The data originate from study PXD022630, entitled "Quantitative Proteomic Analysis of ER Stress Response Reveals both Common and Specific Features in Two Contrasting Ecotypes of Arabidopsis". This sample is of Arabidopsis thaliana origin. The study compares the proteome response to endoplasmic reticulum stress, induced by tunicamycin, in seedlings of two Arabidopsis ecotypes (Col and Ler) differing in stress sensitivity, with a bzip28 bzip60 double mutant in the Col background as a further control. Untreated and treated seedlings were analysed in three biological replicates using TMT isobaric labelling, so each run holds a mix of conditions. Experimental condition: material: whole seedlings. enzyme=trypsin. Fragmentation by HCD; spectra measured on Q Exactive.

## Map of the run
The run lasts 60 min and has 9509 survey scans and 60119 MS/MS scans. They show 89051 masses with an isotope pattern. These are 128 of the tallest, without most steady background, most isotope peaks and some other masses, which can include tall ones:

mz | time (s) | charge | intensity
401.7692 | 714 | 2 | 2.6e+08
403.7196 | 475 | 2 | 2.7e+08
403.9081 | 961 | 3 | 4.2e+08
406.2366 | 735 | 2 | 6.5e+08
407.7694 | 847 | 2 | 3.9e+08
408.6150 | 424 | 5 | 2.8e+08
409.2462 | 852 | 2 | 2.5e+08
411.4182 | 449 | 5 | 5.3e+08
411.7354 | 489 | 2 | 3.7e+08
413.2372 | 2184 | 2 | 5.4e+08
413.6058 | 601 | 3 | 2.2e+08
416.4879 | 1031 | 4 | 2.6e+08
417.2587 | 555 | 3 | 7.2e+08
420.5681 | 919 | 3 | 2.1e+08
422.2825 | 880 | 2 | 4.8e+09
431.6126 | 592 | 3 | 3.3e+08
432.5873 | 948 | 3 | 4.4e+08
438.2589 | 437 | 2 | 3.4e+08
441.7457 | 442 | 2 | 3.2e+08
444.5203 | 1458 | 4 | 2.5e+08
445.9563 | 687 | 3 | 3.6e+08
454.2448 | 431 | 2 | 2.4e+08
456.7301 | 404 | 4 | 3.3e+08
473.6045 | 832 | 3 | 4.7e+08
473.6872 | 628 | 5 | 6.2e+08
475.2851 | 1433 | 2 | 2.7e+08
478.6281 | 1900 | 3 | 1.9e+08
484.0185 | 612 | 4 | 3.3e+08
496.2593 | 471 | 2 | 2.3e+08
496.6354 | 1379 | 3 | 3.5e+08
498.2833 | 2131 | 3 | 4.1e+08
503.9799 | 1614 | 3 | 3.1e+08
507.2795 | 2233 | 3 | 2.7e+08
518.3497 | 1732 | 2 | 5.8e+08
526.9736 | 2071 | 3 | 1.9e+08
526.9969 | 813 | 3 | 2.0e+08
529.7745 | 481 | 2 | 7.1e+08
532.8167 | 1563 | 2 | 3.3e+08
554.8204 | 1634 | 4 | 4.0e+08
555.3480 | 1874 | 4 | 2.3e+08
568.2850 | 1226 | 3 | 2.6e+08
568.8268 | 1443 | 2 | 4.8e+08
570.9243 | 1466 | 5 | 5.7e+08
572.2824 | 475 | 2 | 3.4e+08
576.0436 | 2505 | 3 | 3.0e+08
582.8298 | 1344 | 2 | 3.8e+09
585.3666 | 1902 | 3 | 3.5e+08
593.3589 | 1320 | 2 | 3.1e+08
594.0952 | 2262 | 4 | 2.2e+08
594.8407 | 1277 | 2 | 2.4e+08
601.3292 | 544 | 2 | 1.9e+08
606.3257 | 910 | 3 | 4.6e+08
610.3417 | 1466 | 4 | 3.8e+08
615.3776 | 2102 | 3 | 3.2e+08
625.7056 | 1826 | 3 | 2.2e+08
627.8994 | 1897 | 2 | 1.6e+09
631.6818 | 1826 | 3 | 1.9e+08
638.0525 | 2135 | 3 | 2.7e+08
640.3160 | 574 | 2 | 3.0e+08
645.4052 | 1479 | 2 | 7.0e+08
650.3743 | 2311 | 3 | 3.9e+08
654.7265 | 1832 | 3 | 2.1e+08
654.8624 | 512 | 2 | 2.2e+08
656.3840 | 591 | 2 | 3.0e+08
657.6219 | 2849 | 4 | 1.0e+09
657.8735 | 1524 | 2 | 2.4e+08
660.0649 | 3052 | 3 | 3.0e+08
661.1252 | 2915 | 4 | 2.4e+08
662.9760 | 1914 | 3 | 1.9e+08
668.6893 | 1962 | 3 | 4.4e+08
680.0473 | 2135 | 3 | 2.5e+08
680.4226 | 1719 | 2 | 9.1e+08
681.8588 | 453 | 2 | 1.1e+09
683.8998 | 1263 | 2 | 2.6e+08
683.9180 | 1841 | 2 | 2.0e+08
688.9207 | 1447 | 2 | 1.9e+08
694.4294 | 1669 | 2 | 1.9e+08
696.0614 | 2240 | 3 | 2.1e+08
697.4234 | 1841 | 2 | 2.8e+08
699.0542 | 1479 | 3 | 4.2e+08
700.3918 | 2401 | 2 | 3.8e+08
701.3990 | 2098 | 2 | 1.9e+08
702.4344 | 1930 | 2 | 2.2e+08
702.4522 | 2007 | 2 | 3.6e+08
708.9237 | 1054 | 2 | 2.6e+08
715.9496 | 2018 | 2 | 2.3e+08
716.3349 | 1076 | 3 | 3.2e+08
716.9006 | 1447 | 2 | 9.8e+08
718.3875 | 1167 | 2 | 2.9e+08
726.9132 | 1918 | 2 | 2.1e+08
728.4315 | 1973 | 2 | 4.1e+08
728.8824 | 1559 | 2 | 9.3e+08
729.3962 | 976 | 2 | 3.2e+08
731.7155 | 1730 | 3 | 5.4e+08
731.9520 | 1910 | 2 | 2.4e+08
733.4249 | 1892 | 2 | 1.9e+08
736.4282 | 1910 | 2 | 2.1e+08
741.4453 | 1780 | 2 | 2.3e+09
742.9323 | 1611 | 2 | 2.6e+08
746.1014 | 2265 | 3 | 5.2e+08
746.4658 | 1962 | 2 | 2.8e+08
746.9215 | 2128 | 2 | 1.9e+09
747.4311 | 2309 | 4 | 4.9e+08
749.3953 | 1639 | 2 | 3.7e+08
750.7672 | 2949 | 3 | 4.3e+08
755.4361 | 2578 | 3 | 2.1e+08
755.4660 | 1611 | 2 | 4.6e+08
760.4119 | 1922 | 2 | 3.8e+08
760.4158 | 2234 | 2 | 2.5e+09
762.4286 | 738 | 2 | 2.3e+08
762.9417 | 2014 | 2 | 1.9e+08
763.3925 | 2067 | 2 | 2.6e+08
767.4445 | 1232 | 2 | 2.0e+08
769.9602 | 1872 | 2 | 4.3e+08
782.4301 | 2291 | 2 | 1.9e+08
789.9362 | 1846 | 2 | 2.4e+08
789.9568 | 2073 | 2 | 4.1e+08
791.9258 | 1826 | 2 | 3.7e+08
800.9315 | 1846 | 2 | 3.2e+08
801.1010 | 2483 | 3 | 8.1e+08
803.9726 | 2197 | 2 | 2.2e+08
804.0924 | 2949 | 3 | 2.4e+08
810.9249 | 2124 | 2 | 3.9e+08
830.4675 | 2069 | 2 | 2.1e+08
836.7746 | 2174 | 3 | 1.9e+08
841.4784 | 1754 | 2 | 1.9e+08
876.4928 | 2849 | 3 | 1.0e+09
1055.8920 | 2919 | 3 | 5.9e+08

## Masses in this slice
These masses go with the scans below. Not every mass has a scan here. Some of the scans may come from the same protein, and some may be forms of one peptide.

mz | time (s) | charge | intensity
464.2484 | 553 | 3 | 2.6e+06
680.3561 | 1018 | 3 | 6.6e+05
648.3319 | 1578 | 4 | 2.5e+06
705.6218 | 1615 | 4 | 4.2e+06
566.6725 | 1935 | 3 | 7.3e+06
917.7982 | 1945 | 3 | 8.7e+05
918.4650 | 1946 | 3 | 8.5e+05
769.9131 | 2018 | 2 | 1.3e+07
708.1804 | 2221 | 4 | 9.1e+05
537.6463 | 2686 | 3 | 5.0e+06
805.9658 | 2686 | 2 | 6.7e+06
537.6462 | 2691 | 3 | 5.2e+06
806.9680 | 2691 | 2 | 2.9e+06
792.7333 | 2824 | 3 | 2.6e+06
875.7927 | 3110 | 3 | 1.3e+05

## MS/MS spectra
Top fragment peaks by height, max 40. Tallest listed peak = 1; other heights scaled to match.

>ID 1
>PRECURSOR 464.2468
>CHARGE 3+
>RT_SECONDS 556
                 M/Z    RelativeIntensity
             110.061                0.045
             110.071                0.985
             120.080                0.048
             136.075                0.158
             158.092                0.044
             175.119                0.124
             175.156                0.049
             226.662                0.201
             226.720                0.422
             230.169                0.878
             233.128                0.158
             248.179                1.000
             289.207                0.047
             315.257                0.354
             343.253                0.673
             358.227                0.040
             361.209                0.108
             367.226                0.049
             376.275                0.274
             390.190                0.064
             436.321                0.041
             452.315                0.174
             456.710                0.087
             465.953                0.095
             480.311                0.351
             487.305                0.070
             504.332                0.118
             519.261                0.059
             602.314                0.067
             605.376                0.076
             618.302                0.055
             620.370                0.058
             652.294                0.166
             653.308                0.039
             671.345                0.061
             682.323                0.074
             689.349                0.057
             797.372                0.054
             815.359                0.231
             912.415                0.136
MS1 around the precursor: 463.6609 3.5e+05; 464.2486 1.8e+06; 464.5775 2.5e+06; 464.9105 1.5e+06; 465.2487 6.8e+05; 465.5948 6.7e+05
Peak labels: none
Rank 1: none found

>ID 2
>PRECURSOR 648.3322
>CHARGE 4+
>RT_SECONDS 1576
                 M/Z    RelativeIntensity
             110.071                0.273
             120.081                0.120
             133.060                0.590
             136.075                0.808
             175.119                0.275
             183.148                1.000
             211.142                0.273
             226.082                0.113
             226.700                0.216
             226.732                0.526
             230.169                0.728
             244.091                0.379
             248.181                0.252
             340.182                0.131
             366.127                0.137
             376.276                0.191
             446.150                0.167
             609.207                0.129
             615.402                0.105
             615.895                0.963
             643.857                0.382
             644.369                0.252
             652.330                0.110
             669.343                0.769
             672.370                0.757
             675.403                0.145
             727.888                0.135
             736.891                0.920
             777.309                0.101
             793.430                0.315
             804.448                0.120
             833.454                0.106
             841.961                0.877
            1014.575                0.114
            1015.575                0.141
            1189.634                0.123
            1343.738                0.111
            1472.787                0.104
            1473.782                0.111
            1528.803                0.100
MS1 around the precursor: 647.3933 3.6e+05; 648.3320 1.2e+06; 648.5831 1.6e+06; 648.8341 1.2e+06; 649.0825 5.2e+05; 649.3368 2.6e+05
Peak labels:
* 175.119 = y1
* 669.343 = y5
* 643.857 = y8 2+
* 1343.738 = y9
* 672.370 = y9 2+
* 1472.787 = y10
* 736.891 = y10 2+
* 793.430 = y11 2+
* 841.961 = y12 2+
* 244.091 = b2
* 446.150 = b4
* 609.207 = b5
* 727.888 = y10-H2O 2+
* 833.454 = y12-NH3 2+
* 226.082 = b2-H2O
* 777.309 = b7-H2O
* 183.148 = IP-CO internal
* 211.142 = IP internal
* 340.182 = PIE internal
* 366.127 = SDY internal
* 675.403 = GPYK[+229.1629] internal
* 110.071 = Imm-H
* 136.075 = Imm-Y
* 230.169 = tag ion
* 644.369 = y8 2+ M+1
* 1473.782 = y10 M+1
Rank 1: DQSDYVSIPIEGPYK[+229.1629]PPHYR
Confidence in the match: 99%
Source protein: Adenosylhomocysteinase 1 (SAHH1, O23255)

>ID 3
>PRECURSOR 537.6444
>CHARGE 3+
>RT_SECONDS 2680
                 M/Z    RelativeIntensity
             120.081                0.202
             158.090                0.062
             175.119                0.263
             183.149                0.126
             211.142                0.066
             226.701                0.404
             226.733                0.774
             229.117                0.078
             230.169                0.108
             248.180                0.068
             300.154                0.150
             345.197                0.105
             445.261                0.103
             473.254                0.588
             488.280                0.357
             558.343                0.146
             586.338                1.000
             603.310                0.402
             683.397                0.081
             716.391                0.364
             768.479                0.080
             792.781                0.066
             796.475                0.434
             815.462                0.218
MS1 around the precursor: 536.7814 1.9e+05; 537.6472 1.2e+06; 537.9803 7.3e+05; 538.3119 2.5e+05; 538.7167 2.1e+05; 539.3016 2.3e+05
Peak labels:
* 175.119 = y1
* 488.280 = y4
* 603.310 = y5
* 716.391 = y6
* 815.462 = y7
* 345.197 = b1
* 473.254 = b2
* 586.338 = b3
* 683.397 = b4
* 796.475 = b5
* 158.090 = y1-NH3
* 445.261 = a2
* 558.343 = a3
* 768.479 = a5
* 183.149 = LP-CO internal
* 211.142 = LP internal
* 229.117 = LD internal
* 300.154 = LDA internal
* 230.169 = tag ion
Rank 1: [+229.1629]-DQLPLVLDALER
Confidence in the match: 99%
Source protein: a variant or close relative of Delta-1-pyrroline-5-carboxylate dehydrogenase 12A1, mitochondrial (ALDH12A1, Q8VZC3)

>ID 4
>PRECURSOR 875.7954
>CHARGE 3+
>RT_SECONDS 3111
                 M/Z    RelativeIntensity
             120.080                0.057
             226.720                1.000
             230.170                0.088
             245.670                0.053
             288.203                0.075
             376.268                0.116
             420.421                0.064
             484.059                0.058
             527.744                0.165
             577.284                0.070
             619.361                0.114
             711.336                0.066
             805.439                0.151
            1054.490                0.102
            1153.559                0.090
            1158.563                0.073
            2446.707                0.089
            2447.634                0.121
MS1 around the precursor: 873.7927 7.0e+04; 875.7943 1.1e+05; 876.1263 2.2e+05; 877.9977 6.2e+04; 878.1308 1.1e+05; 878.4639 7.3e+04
Peak labels:
* 376.268 = y1
* 619.361 = y3
* 805.439 = y4
* 711.336 = b4
* 1054.490 = b7
* 1153.559 = b8
* 120.080 = Imm-F
* 230.170 = tag ion
Rank 1: [+229.1629]-SC[+57.0215]SFTNQVIAQLELWNEK[+229.1629]
Confidence in the match: 90%
Source protein: Adenosylhomocysteinase 1 (SAHH1, O23255) (or a close relative)

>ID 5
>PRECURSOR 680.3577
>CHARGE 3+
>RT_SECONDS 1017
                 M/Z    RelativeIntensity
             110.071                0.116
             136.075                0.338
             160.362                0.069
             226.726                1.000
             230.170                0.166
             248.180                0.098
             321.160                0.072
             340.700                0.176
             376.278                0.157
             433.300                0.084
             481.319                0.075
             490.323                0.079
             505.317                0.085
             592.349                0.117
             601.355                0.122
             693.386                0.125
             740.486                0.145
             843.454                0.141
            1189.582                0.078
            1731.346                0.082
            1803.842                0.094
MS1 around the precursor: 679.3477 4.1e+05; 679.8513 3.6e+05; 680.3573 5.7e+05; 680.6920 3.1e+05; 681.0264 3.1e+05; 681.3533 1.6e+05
Peak labels:
* 376.278 = y1
* 505.317 = y2
* 592.349 = y3
* 340.700 = b4 2+
* 843.454 = b5
* 110.071 = Imm-H
* 136.075 = Imm-Y
* 230.170 = tag ion
Rank 1: [+229.1629]-HLAEYITSSDTSEK[+229.1629]
Confidence in the match: 90%
Source protein: Transducin family protein / WD-40 repeat family protein (At2g46560, F4IJ68)

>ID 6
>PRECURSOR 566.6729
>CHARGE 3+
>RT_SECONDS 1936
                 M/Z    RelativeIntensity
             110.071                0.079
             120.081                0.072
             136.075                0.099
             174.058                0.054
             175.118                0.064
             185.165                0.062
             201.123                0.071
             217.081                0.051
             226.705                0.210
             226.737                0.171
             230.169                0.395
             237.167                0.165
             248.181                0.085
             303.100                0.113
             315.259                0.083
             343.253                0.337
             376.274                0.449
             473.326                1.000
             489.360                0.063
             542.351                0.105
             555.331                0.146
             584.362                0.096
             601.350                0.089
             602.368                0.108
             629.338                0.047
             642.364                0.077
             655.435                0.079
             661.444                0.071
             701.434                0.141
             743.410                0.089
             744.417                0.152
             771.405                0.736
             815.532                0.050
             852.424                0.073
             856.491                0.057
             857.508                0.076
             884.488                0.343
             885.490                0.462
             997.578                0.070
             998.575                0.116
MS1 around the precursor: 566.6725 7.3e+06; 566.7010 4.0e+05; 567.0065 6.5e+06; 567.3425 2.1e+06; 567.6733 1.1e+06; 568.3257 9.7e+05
Peak labels:
* 376.274 = y1
* 473.326 = y2
* 237.167 = y2 2+
* 602.368 = y3
* 701.434 = y4
* 343.253 = b1
* 555.331 = b3
* 642.364 = b4
* 771.405 = b5
* 884.488 = b6
* 997.578 = b7
* 584.362 = y3-H2O
* 315.259 = a1
* 743.410 = a5
* 856.491 = a6
* 217.081 = SE internal
* 230.169 = tag ion
Rank 1: [+229.1629]-IPDSEIIVEPK[+229.1629]
Confidence in the match: 99%
Source protein: Protein FLUORESCENT IN BLUE LIGHT, chloroplastic (FLU, Q940U6)

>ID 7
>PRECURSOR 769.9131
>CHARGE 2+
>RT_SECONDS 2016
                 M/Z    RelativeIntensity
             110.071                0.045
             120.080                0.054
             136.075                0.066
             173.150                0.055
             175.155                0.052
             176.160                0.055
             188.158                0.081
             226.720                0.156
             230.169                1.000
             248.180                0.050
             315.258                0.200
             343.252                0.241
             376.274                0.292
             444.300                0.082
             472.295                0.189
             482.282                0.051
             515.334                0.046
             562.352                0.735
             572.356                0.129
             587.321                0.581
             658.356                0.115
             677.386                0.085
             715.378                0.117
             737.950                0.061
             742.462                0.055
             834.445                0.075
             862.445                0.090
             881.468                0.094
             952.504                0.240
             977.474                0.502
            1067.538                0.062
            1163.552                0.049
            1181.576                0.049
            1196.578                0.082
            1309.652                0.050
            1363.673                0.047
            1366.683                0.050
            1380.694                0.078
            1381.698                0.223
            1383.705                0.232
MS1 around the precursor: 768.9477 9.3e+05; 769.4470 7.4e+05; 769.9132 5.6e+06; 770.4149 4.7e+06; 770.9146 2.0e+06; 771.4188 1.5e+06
Peak labels:
* 376.274 = y1
* 562.352 = y2
* 677.386 = y3
* 881.468 = y5
* 952.504 = y6
* 1067.538 = y7
* 1196.578 = y8
* 343.252 = b1
* 472.295 = b2
* 587.321 = b3
* 658.356 = b4
* 715.378 = b5
* 862.445 = b6
* 977.474 = b7
* 1163.552 = b8
* 315.258 = a1
* 444.300 = a2
* 834.445 = a6
* 120.080 = Imm-F
* 230.169 = tag ion
Rank 1: [+229.1629]-LEDAGFDWK[+229.1629]
Confidence in the match: 99%
Source protein: Delta-1-pyrroline-5-carboxylate dehydrogenase 12A1, mitochondrial (ALDH12A1, Q8VZC3)

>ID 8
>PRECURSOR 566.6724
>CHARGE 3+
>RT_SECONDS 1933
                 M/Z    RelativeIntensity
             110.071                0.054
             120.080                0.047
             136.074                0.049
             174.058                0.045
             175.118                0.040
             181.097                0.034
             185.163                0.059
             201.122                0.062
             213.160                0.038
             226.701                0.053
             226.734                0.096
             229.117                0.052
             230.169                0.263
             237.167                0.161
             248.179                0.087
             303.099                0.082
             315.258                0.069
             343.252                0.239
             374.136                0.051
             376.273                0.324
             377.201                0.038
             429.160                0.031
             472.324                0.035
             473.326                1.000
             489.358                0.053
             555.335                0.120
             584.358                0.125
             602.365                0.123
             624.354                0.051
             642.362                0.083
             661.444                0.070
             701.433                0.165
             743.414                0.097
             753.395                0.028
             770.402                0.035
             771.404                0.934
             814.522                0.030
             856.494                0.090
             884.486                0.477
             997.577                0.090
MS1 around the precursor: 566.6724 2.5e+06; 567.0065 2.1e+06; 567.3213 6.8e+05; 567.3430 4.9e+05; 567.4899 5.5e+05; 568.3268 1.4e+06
Same precursor as scan 6 and at about the same time. Shared peaks include that scan's b5, b6, b7, y1, y2, y2 2+, y3 and y4.
Peak labels:
* 376.273 = y1
* 473.326 = y2
* 237.167 = y2 2+
* 602.365 = y3
* 701.433 = y4
* 814.522 = y5
* 343.252 = b1
* 555.335 = b3
* 642.362 = b4
* 771.404 = b5
* 884.486 = b6
* 997.577 = b7
* 584.358 = y3-H2O
* 624.354 = b4-H2O
* 753.395 = b5-H2O
* 315.258 = a1
* 743.414 = a5
* 856.494 = a6
* 185.163 = IV-CO internal
* 201.122 = VE-CO internal
* 213.160 = IV internal
* 229.117 = VE internal
* 429.160 = PDSE internal
* 230.169 = tag ion
Rank 1: [+229.1629]-IPDSEIIVEPK[+229.1629]
Confidence in the match: 99%
Source protein: Protein FLUORESCENT IN BLUE LIGHT, chloroplastic (FLU, Q940U6)

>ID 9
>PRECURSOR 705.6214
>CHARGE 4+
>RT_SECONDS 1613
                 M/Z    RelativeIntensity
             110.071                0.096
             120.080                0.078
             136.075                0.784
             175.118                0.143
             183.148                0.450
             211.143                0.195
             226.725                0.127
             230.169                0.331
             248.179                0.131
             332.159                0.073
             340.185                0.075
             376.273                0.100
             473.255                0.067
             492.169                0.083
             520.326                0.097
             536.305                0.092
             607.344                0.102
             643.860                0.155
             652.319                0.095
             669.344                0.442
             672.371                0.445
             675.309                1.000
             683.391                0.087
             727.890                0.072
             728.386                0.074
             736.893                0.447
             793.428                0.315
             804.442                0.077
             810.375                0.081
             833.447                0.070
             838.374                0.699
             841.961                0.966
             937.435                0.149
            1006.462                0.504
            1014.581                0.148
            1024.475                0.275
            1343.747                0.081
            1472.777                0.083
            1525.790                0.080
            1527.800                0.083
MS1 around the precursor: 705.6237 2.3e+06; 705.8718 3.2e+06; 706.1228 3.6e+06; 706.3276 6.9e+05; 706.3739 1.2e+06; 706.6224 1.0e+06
Relative to scan 2, this peptide measures about 229.16 Da heavier. Shared peaks include scan 2's y5, y8 2+, y9, y9 2+, y10, y10 2+, y11 2+ and y12 2+. Shifted by that mass: scan 2's b2 to 473.255, b4 to 675.309, b5 to 838.374.
Peak labels:
* 175.118 = y1
* 669.344 = y5
* 643.860 = y8 2+
* 1343.747 = y9
* 672.371 = y9 2+
* 1472.777 = y10
* 736.893 = y10 2+
* 793.428 = y11 2+
* 841.961 = y12 2+
* 473.255 = b2
* 675.309 = b4
* 838.374 = b5
* 937.435 = b6
* 1024.475 = b7
* 652.319 = y5-NH3
* 727.890 = y10-H2O 2+
* 728.386 = y10-NH3 2+
* 833.447 = y12-NH3 2+
* 1006.462 = b7-H2O
* 810.375 = a5
* 183.148 = IP-CO internal
* 211.143 = IP internal
* 340.185 = PIE internal
* 110.071 = Imm-H
* 136.075 = Imm-Y
* 230.169 = tag ion
Rank 1: [+229.1629]-DQSDYVSIPIEGPYK[+229.1629]PPHYR
Confidence in the match: 99%
Source protein: Adenosylhomocysteinase 1 (SAHH1, O23255)

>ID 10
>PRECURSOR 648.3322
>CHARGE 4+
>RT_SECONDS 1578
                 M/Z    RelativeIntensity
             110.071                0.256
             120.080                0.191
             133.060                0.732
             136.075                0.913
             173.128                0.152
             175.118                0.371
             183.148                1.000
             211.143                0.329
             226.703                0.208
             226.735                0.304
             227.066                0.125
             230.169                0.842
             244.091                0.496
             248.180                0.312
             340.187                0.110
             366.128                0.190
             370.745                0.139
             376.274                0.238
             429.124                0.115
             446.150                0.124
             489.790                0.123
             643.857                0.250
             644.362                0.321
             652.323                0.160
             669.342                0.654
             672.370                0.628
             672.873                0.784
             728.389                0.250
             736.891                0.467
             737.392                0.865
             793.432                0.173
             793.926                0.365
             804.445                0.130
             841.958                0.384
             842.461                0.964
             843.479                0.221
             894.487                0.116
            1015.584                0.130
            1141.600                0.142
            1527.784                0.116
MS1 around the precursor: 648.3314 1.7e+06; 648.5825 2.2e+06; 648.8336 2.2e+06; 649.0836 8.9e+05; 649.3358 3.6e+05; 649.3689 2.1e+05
The same precursor as scan 2 and at about the same time. Recurring here: that scan's b4, y1, y5, y8 2+, y9 2+, y10 2+, y11 2+ and y12 2+.
Peak labels:
* 175.118 = y1
* 669.342 = y5
* 643.857 = y8 2+
* 672.370 = y9 2+
* 736.891 = y10 2+
* 793.432 = y11 2+
* 841.958 = y12 2+
* 244.091 = b2
* 446.150 = b4
* 227.066 = b2-NH3
* 429.124 = b4-NH3
* 340.187 = PIE internal
* 366.128 = SDY internal
* 110.071 = Imm-H
* 136.075 = Imm-Y
* 230.169 = tag ion
* 644.362 = y8 2+ M+1
* 672.873 = y9 2+ M+1
Rank 1: DQSDYVSIPIEGPYK[+229.1629]PPHYR
Confidence in the match: 90%
Source protein: Adenosylhomocysteinase 1 (SAHH1, O23255)

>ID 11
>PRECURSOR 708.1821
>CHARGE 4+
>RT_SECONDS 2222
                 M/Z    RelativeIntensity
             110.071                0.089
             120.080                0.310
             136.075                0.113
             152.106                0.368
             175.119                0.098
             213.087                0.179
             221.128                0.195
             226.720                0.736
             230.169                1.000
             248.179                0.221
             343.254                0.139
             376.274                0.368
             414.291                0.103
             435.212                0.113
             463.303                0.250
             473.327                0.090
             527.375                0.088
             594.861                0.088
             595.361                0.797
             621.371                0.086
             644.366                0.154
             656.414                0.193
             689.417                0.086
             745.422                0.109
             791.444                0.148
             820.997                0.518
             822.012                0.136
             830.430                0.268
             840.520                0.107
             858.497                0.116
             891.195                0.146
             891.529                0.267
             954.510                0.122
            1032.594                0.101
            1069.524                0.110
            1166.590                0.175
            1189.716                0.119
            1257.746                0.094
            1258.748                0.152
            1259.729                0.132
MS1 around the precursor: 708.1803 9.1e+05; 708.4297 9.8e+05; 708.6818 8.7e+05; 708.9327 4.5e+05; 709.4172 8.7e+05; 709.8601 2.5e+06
Peak labels:
* 376.274 = y1
* 1189.716 = y6
* 595.361 = y6 2+
* 621.371 = y10 3+
* 343.254 = b1
* 414.291 = b2
* 527.375 = b3
* 656.414 = b4
* 840.520 = b6
* 820.997 = b11 2+
* 644.366 = y7-NH3 2+
* 230.169 = tag ion
Rank 1: [+229.1629]-IALELAQSLK[+229.1629]DPTEEK[+229.1629]K[+229.1629]
Confidence in the match: 99%
Source protein: Protein FLUORESCENT IN BLUE LIGHT, chloroplastic (FLU, Q940U6)

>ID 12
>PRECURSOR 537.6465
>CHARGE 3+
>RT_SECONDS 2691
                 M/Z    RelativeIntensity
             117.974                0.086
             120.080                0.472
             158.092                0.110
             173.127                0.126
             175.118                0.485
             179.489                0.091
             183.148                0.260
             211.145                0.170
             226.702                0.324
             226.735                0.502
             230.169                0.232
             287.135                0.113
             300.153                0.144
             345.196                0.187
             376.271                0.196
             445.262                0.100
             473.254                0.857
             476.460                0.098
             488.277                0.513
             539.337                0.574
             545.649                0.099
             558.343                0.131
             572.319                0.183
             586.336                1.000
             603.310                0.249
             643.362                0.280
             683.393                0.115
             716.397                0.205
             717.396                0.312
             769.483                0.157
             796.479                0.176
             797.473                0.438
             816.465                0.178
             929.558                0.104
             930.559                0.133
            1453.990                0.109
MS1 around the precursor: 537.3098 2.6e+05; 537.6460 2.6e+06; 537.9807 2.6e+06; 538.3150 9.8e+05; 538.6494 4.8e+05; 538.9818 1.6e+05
Same precursor as scan 3 and at about the same time. Recurring here: scan 3's b2, b3, b4, b5, y1, y4, y5 and y6.
Peak labels:
* 175.118 = y1
* 488.277 = y4
* 603.310 = y5
* 716.397 = y6
* 345.196 = b1
* 473.254 = b2
* 586.336 = b3
* 683.393 = b4
* 796.479 = b5
* 158.092 = y1-NH3
* 287.135 = y2-NH3
* 445.262 = a2
* 558.343 = a3
* 183.148 = LP-CO internal
* 211.145 = LP internal
* 300.153 = LDA internal
* 230.169 = tag ion
Rank 1: [+229.1629]-DQLPLVLDALER
Confidence in the match: 99%
Source protein: a variant or close relative of Delta-1-pyrroline-5-carboxylate dehydrogenase 12A1, mitochondrial (ALDH12A1, Q8VZC3)

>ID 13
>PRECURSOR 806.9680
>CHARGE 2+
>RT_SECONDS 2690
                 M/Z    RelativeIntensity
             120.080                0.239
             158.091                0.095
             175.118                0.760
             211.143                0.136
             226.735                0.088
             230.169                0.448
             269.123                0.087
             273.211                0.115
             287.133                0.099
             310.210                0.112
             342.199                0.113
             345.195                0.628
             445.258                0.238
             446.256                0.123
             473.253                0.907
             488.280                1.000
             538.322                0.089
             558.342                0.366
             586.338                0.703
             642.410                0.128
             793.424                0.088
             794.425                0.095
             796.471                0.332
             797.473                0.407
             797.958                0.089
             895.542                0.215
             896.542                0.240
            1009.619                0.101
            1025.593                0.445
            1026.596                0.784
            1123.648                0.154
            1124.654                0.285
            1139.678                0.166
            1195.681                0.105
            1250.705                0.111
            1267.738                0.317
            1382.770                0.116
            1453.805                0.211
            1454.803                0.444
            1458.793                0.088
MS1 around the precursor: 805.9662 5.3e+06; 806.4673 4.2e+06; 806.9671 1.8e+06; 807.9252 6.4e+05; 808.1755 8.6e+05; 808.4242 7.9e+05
Peak labels:
* 175.118 = y1
* 488.280 = y4
* 1025.593 = y9
* 345.195 = b1
* 473.253 = b2
* 586.338 = b3
* 796.471 = b5
* 895.542 = b6
* 1123.648 = b8
* 158.091 = y1-NH3
* 287.133 = y2-NH3
* 445.258 = a2
* 558.342 = a3
* 211.143 = LP internal
* 310.210 = PLV internal
* 538.322 = PLVLD internal
* 230.169 = tag ion
* 446.256 = a2 M+1
* 797.473 = b5 M+1
* 896.542 = b6 M+1
* 1026.596 = y9 M+1
* 1124.654 = b8 M+1
Rank 1: [+229.1629]-DQLPLVLDALER picked at isotope +2
Confidence in the match: 99%
Source protein: a variant or close relative of Delta-1-pyrroline-5-carboxylate dehydrogenase 12A1, mitochondrial (ALDH12A1, Q8VZC3)

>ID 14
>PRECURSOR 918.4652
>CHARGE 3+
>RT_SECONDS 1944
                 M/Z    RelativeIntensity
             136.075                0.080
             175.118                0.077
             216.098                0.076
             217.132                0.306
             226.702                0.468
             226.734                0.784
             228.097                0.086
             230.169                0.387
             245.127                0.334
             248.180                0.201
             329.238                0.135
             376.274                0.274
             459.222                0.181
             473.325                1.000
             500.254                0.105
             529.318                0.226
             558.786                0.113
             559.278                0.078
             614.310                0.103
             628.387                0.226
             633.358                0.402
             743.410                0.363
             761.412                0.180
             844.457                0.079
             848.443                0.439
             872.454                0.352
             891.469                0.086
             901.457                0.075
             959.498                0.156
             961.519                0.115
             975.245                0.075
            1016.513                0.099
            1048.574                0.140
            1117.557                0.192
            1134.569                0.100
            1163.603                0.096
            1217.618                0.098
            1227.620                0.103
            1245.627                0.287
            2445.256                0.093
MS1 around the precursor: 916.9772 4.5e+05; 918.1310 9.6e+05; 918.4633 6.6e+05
Peak labels:
* 376.274 = y1
* 473.325 = y2
* 633.358 = y3
* 761.412 = y4
* 848.443 = y5
* 961.519 = y6
* 1048.574 = y7
* 1163.603 = y8
* 329.238 = b1
* 529.318 = b3
* 628.387 = b4
* 743.410 = b5
* 872.454 = b6
* 959.498 = b7
* 1016.513 = b8
* 1117.557 = b9
* 1245.627 = b10
* 1227.620 = b10-H2O
* 844.457 = a6
* 1217.618 = a10
* 216.098 = SQ internal
* 217.132 = PF-CO internal
* 245.127 = PF internal
* 459.222 = PFVD internal
* 230.169 = tag ion
Rank 1: [+229.1629]-VAEVDESGTQPFVDSLSQC[+57.0215]PK[+229.1629] picked at isotope +2
Confidence in the match: 99%
Source protein: Delta-1-pyrroline-5-carboxylate dehydrogenase 12A1, mitochondrial (ALDH12A1, Q8VZC3)

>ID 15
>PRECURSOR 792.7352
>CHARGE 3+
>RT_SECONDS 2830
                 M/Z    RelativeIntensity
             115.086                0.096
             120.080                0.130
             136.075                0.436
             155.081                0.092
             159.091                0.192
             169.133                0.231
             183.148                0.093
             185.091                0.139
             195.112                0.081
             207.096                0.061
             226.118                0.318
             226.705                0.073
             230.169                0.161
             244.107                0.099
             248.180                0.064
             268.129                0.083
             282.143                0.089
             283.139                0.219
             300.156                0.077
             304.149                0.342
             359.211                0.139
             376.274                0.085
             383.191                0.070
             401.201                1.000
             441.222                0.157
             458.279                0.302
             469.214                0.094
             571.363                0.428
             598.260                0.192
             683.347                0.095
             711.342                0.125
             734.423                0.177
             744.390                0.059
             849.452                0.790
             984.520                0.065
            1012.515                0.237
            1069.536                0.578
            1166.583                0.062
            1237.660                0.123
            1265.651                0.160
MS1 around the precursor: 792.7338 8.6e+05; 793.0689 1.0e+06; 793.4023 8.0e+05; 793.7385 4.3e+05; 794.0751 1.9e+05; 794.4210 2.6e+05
Peak labels:
* 207.096 = y2
* 304.149 = y3
* 401.201 = y4
* 359.211 = b1
* 458.279 = b2
* 571.363 = b3
* 734.423 = b4
* 849.452 = b5
* 1012.515 = b6
* 1069.536 = b7
* 1166.583 = b8
* 1265.651 = b9
* 383.191 = y4-H2O
* 984.520 = a6
* 1237.660 = a9
* 155.081 = GP internal
* 185.091 = PS internal
* 195.112 = PP internal
* 226.118 = PQ internal
* 244.107 = GW internal
* 282.143 = PPS internal
* 283.139 = PQG internal
* 469.214 = PQGW internal
* 598.260 = PQGWE internal
* 711.342 = PQGWEL internal
* 136.075 = Imm-Y
* 159.091 = Imm-W
* 230.169 = tag ion
Rank 1: [+229.1629]-EVIYDYGPVPQGWELPPST
Confidence in the match: 99%
Source protein: Delta-1-pyrroline-5-carboxylate dehydrogenase 12A1, mitochondrial (ALDH12A1, Q8VZC3)

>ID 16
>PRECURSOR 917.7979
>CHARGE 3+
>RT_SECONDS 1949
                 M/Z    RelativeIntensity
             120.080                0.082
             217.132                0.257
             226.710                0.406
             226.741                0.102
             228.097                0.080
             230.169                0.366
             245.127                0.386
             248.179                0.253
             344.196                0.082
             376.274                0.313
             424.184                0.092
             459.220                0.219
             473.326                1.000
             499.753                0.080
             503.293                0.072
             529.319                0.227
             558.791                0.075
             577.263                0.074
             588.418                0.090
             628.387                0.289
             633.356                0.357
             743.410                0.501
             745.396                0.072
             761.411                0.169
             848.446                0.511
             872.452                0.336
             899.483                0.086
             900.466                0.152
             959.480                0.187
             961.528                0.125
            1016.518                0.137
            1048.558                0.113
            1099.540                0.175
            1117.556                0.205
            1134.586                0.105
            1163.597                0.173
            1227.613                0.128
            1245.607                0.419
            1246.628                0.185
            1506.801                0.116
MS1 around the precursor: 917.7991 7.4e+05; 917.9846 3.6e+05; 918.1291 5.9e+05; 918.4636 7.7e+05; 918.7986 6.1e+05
Peak labels:
* 376.274 = y1
* 473.326 = y2
* 633.356 = y3
* 761.411 = y4
* 848.446 = y5
* 961.528 = y6
* 1048.558 = y7
* 1163.597 = y8
* 529.319 = b3
* 628.387 = b4
* 743.410 = b5
* 872.452 = b6
* 959.480 = b7
* 1016.518 = b8
* 1117.556 = b9
* 1245.607 = b10
* 1099.540 = b9-H2O
* 1227.613 = b10-H2O
* 217.132 = PF-CO internal
* 245.127 = PF internal
* 344.196 = PFV internal
* 459.220 = PFVD internal
* 120.080 = Imm-F
* 230.169 = tag ion
* 1246.628 = b10 M+1
Rank 1: [+229.1629]-VAEVDESGTQPFVDSLSQC[+57.0215]PK[+229.1629]
Confidence in the match: 99%
Source protein: Delta-1-pyrroline-5-carboxylate dehydrogenase 12A1, mitochondrial (ALDH12A1, Q8VZC3)

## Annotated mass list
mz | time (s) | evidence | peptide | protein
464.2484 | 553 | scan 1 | unassigned | -
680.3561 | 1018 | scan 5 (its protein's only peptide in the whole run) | [+229.1629]-HLAEYITSSDTSEK[+229.1629] | Transducin family protein / WD-40 repeat family protein (F4IJ68) (rests on one peptide)
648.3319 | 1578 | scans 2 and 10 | DQSDYVSIPIEGPYK[+229.1629]PPHYR | SAHH1
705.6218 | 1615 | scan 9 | [+229.1629]-DQSDYVSIPIEGPYK[+229.1629]PPHYR | SAHH1
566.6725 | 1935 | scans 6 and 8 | [+229.1629]-IPDSEIIVEPK[+229.1629] | FLU
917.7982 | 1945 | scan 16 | [+229.1629]-VAEVDESGTQPFVDSLSQC[+57.0215]PK[+229.1629] | ALDH12A1
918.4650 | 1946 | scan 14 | [+229.1629]-VAEVDESGTQPFVDSLSQC[+57.0215]PK[+229.1629] picked at isotope +2 | ALDH12A1
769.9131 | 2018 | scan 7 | [+229.1629]-LEDAGFDWK[+229.1629] | ALDH12A1
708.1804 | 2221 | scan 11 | [+229.1629]-IALELAQSLK[+229.1629]DPTEEK[+229.1629]K[+229.1629] | FLU
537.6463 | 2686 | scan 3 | [+229.1629]-DQLPLVLDALER | a variant or close relative of ALDH12A1
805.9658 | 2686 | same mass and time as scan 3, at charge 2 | [+229.1629]-DQLPLVLDALER | a variant or close relative of ALDH12A1
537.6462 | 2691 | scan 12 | [+229.1629]-DQLPLVLDALER | a variant or close relative of ALDH12A1
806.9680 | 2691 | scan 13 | [+229.1629]-DQLPLVLDALER picked at isotope +2 | a variant or close relative of ALDH12A1
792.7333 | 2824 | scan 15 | [+229.1629]-EVIYDYGPVPQGWELPPST | ALDH12A1
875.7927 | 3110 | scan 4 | [+229.1629]-SC[+57.0215]SFTNQVIAQLELWNEK[+229.1629] | SAHH1 (or a close relative)

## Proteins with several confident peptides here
- Scans 2, 4, 9 and 10: 2 peptides of Adenosylhomocysteinase 1 (SAHH1, O23255). These scans cover residues 410-427 and 465-484 of its 485 residues. 1 of the peptides could also come from a close relative.
- Scans 3, 7, 12, 13, 14, 15 and 16: 4 peptides of Delta-1-pyrroline-5-carboxylate dehydrogenase 12A1, mitochondrial (ALDH12A1, Q8VZC3) or of its close relatives.
- Scans 6, 8 and 11: 2 peptides of Protein FLUORESCENT IN BLUE LIGHT, chloroplastic (FLU, Q940U6). These scans cover residues 189-199 and 228-244 of its 316 residues.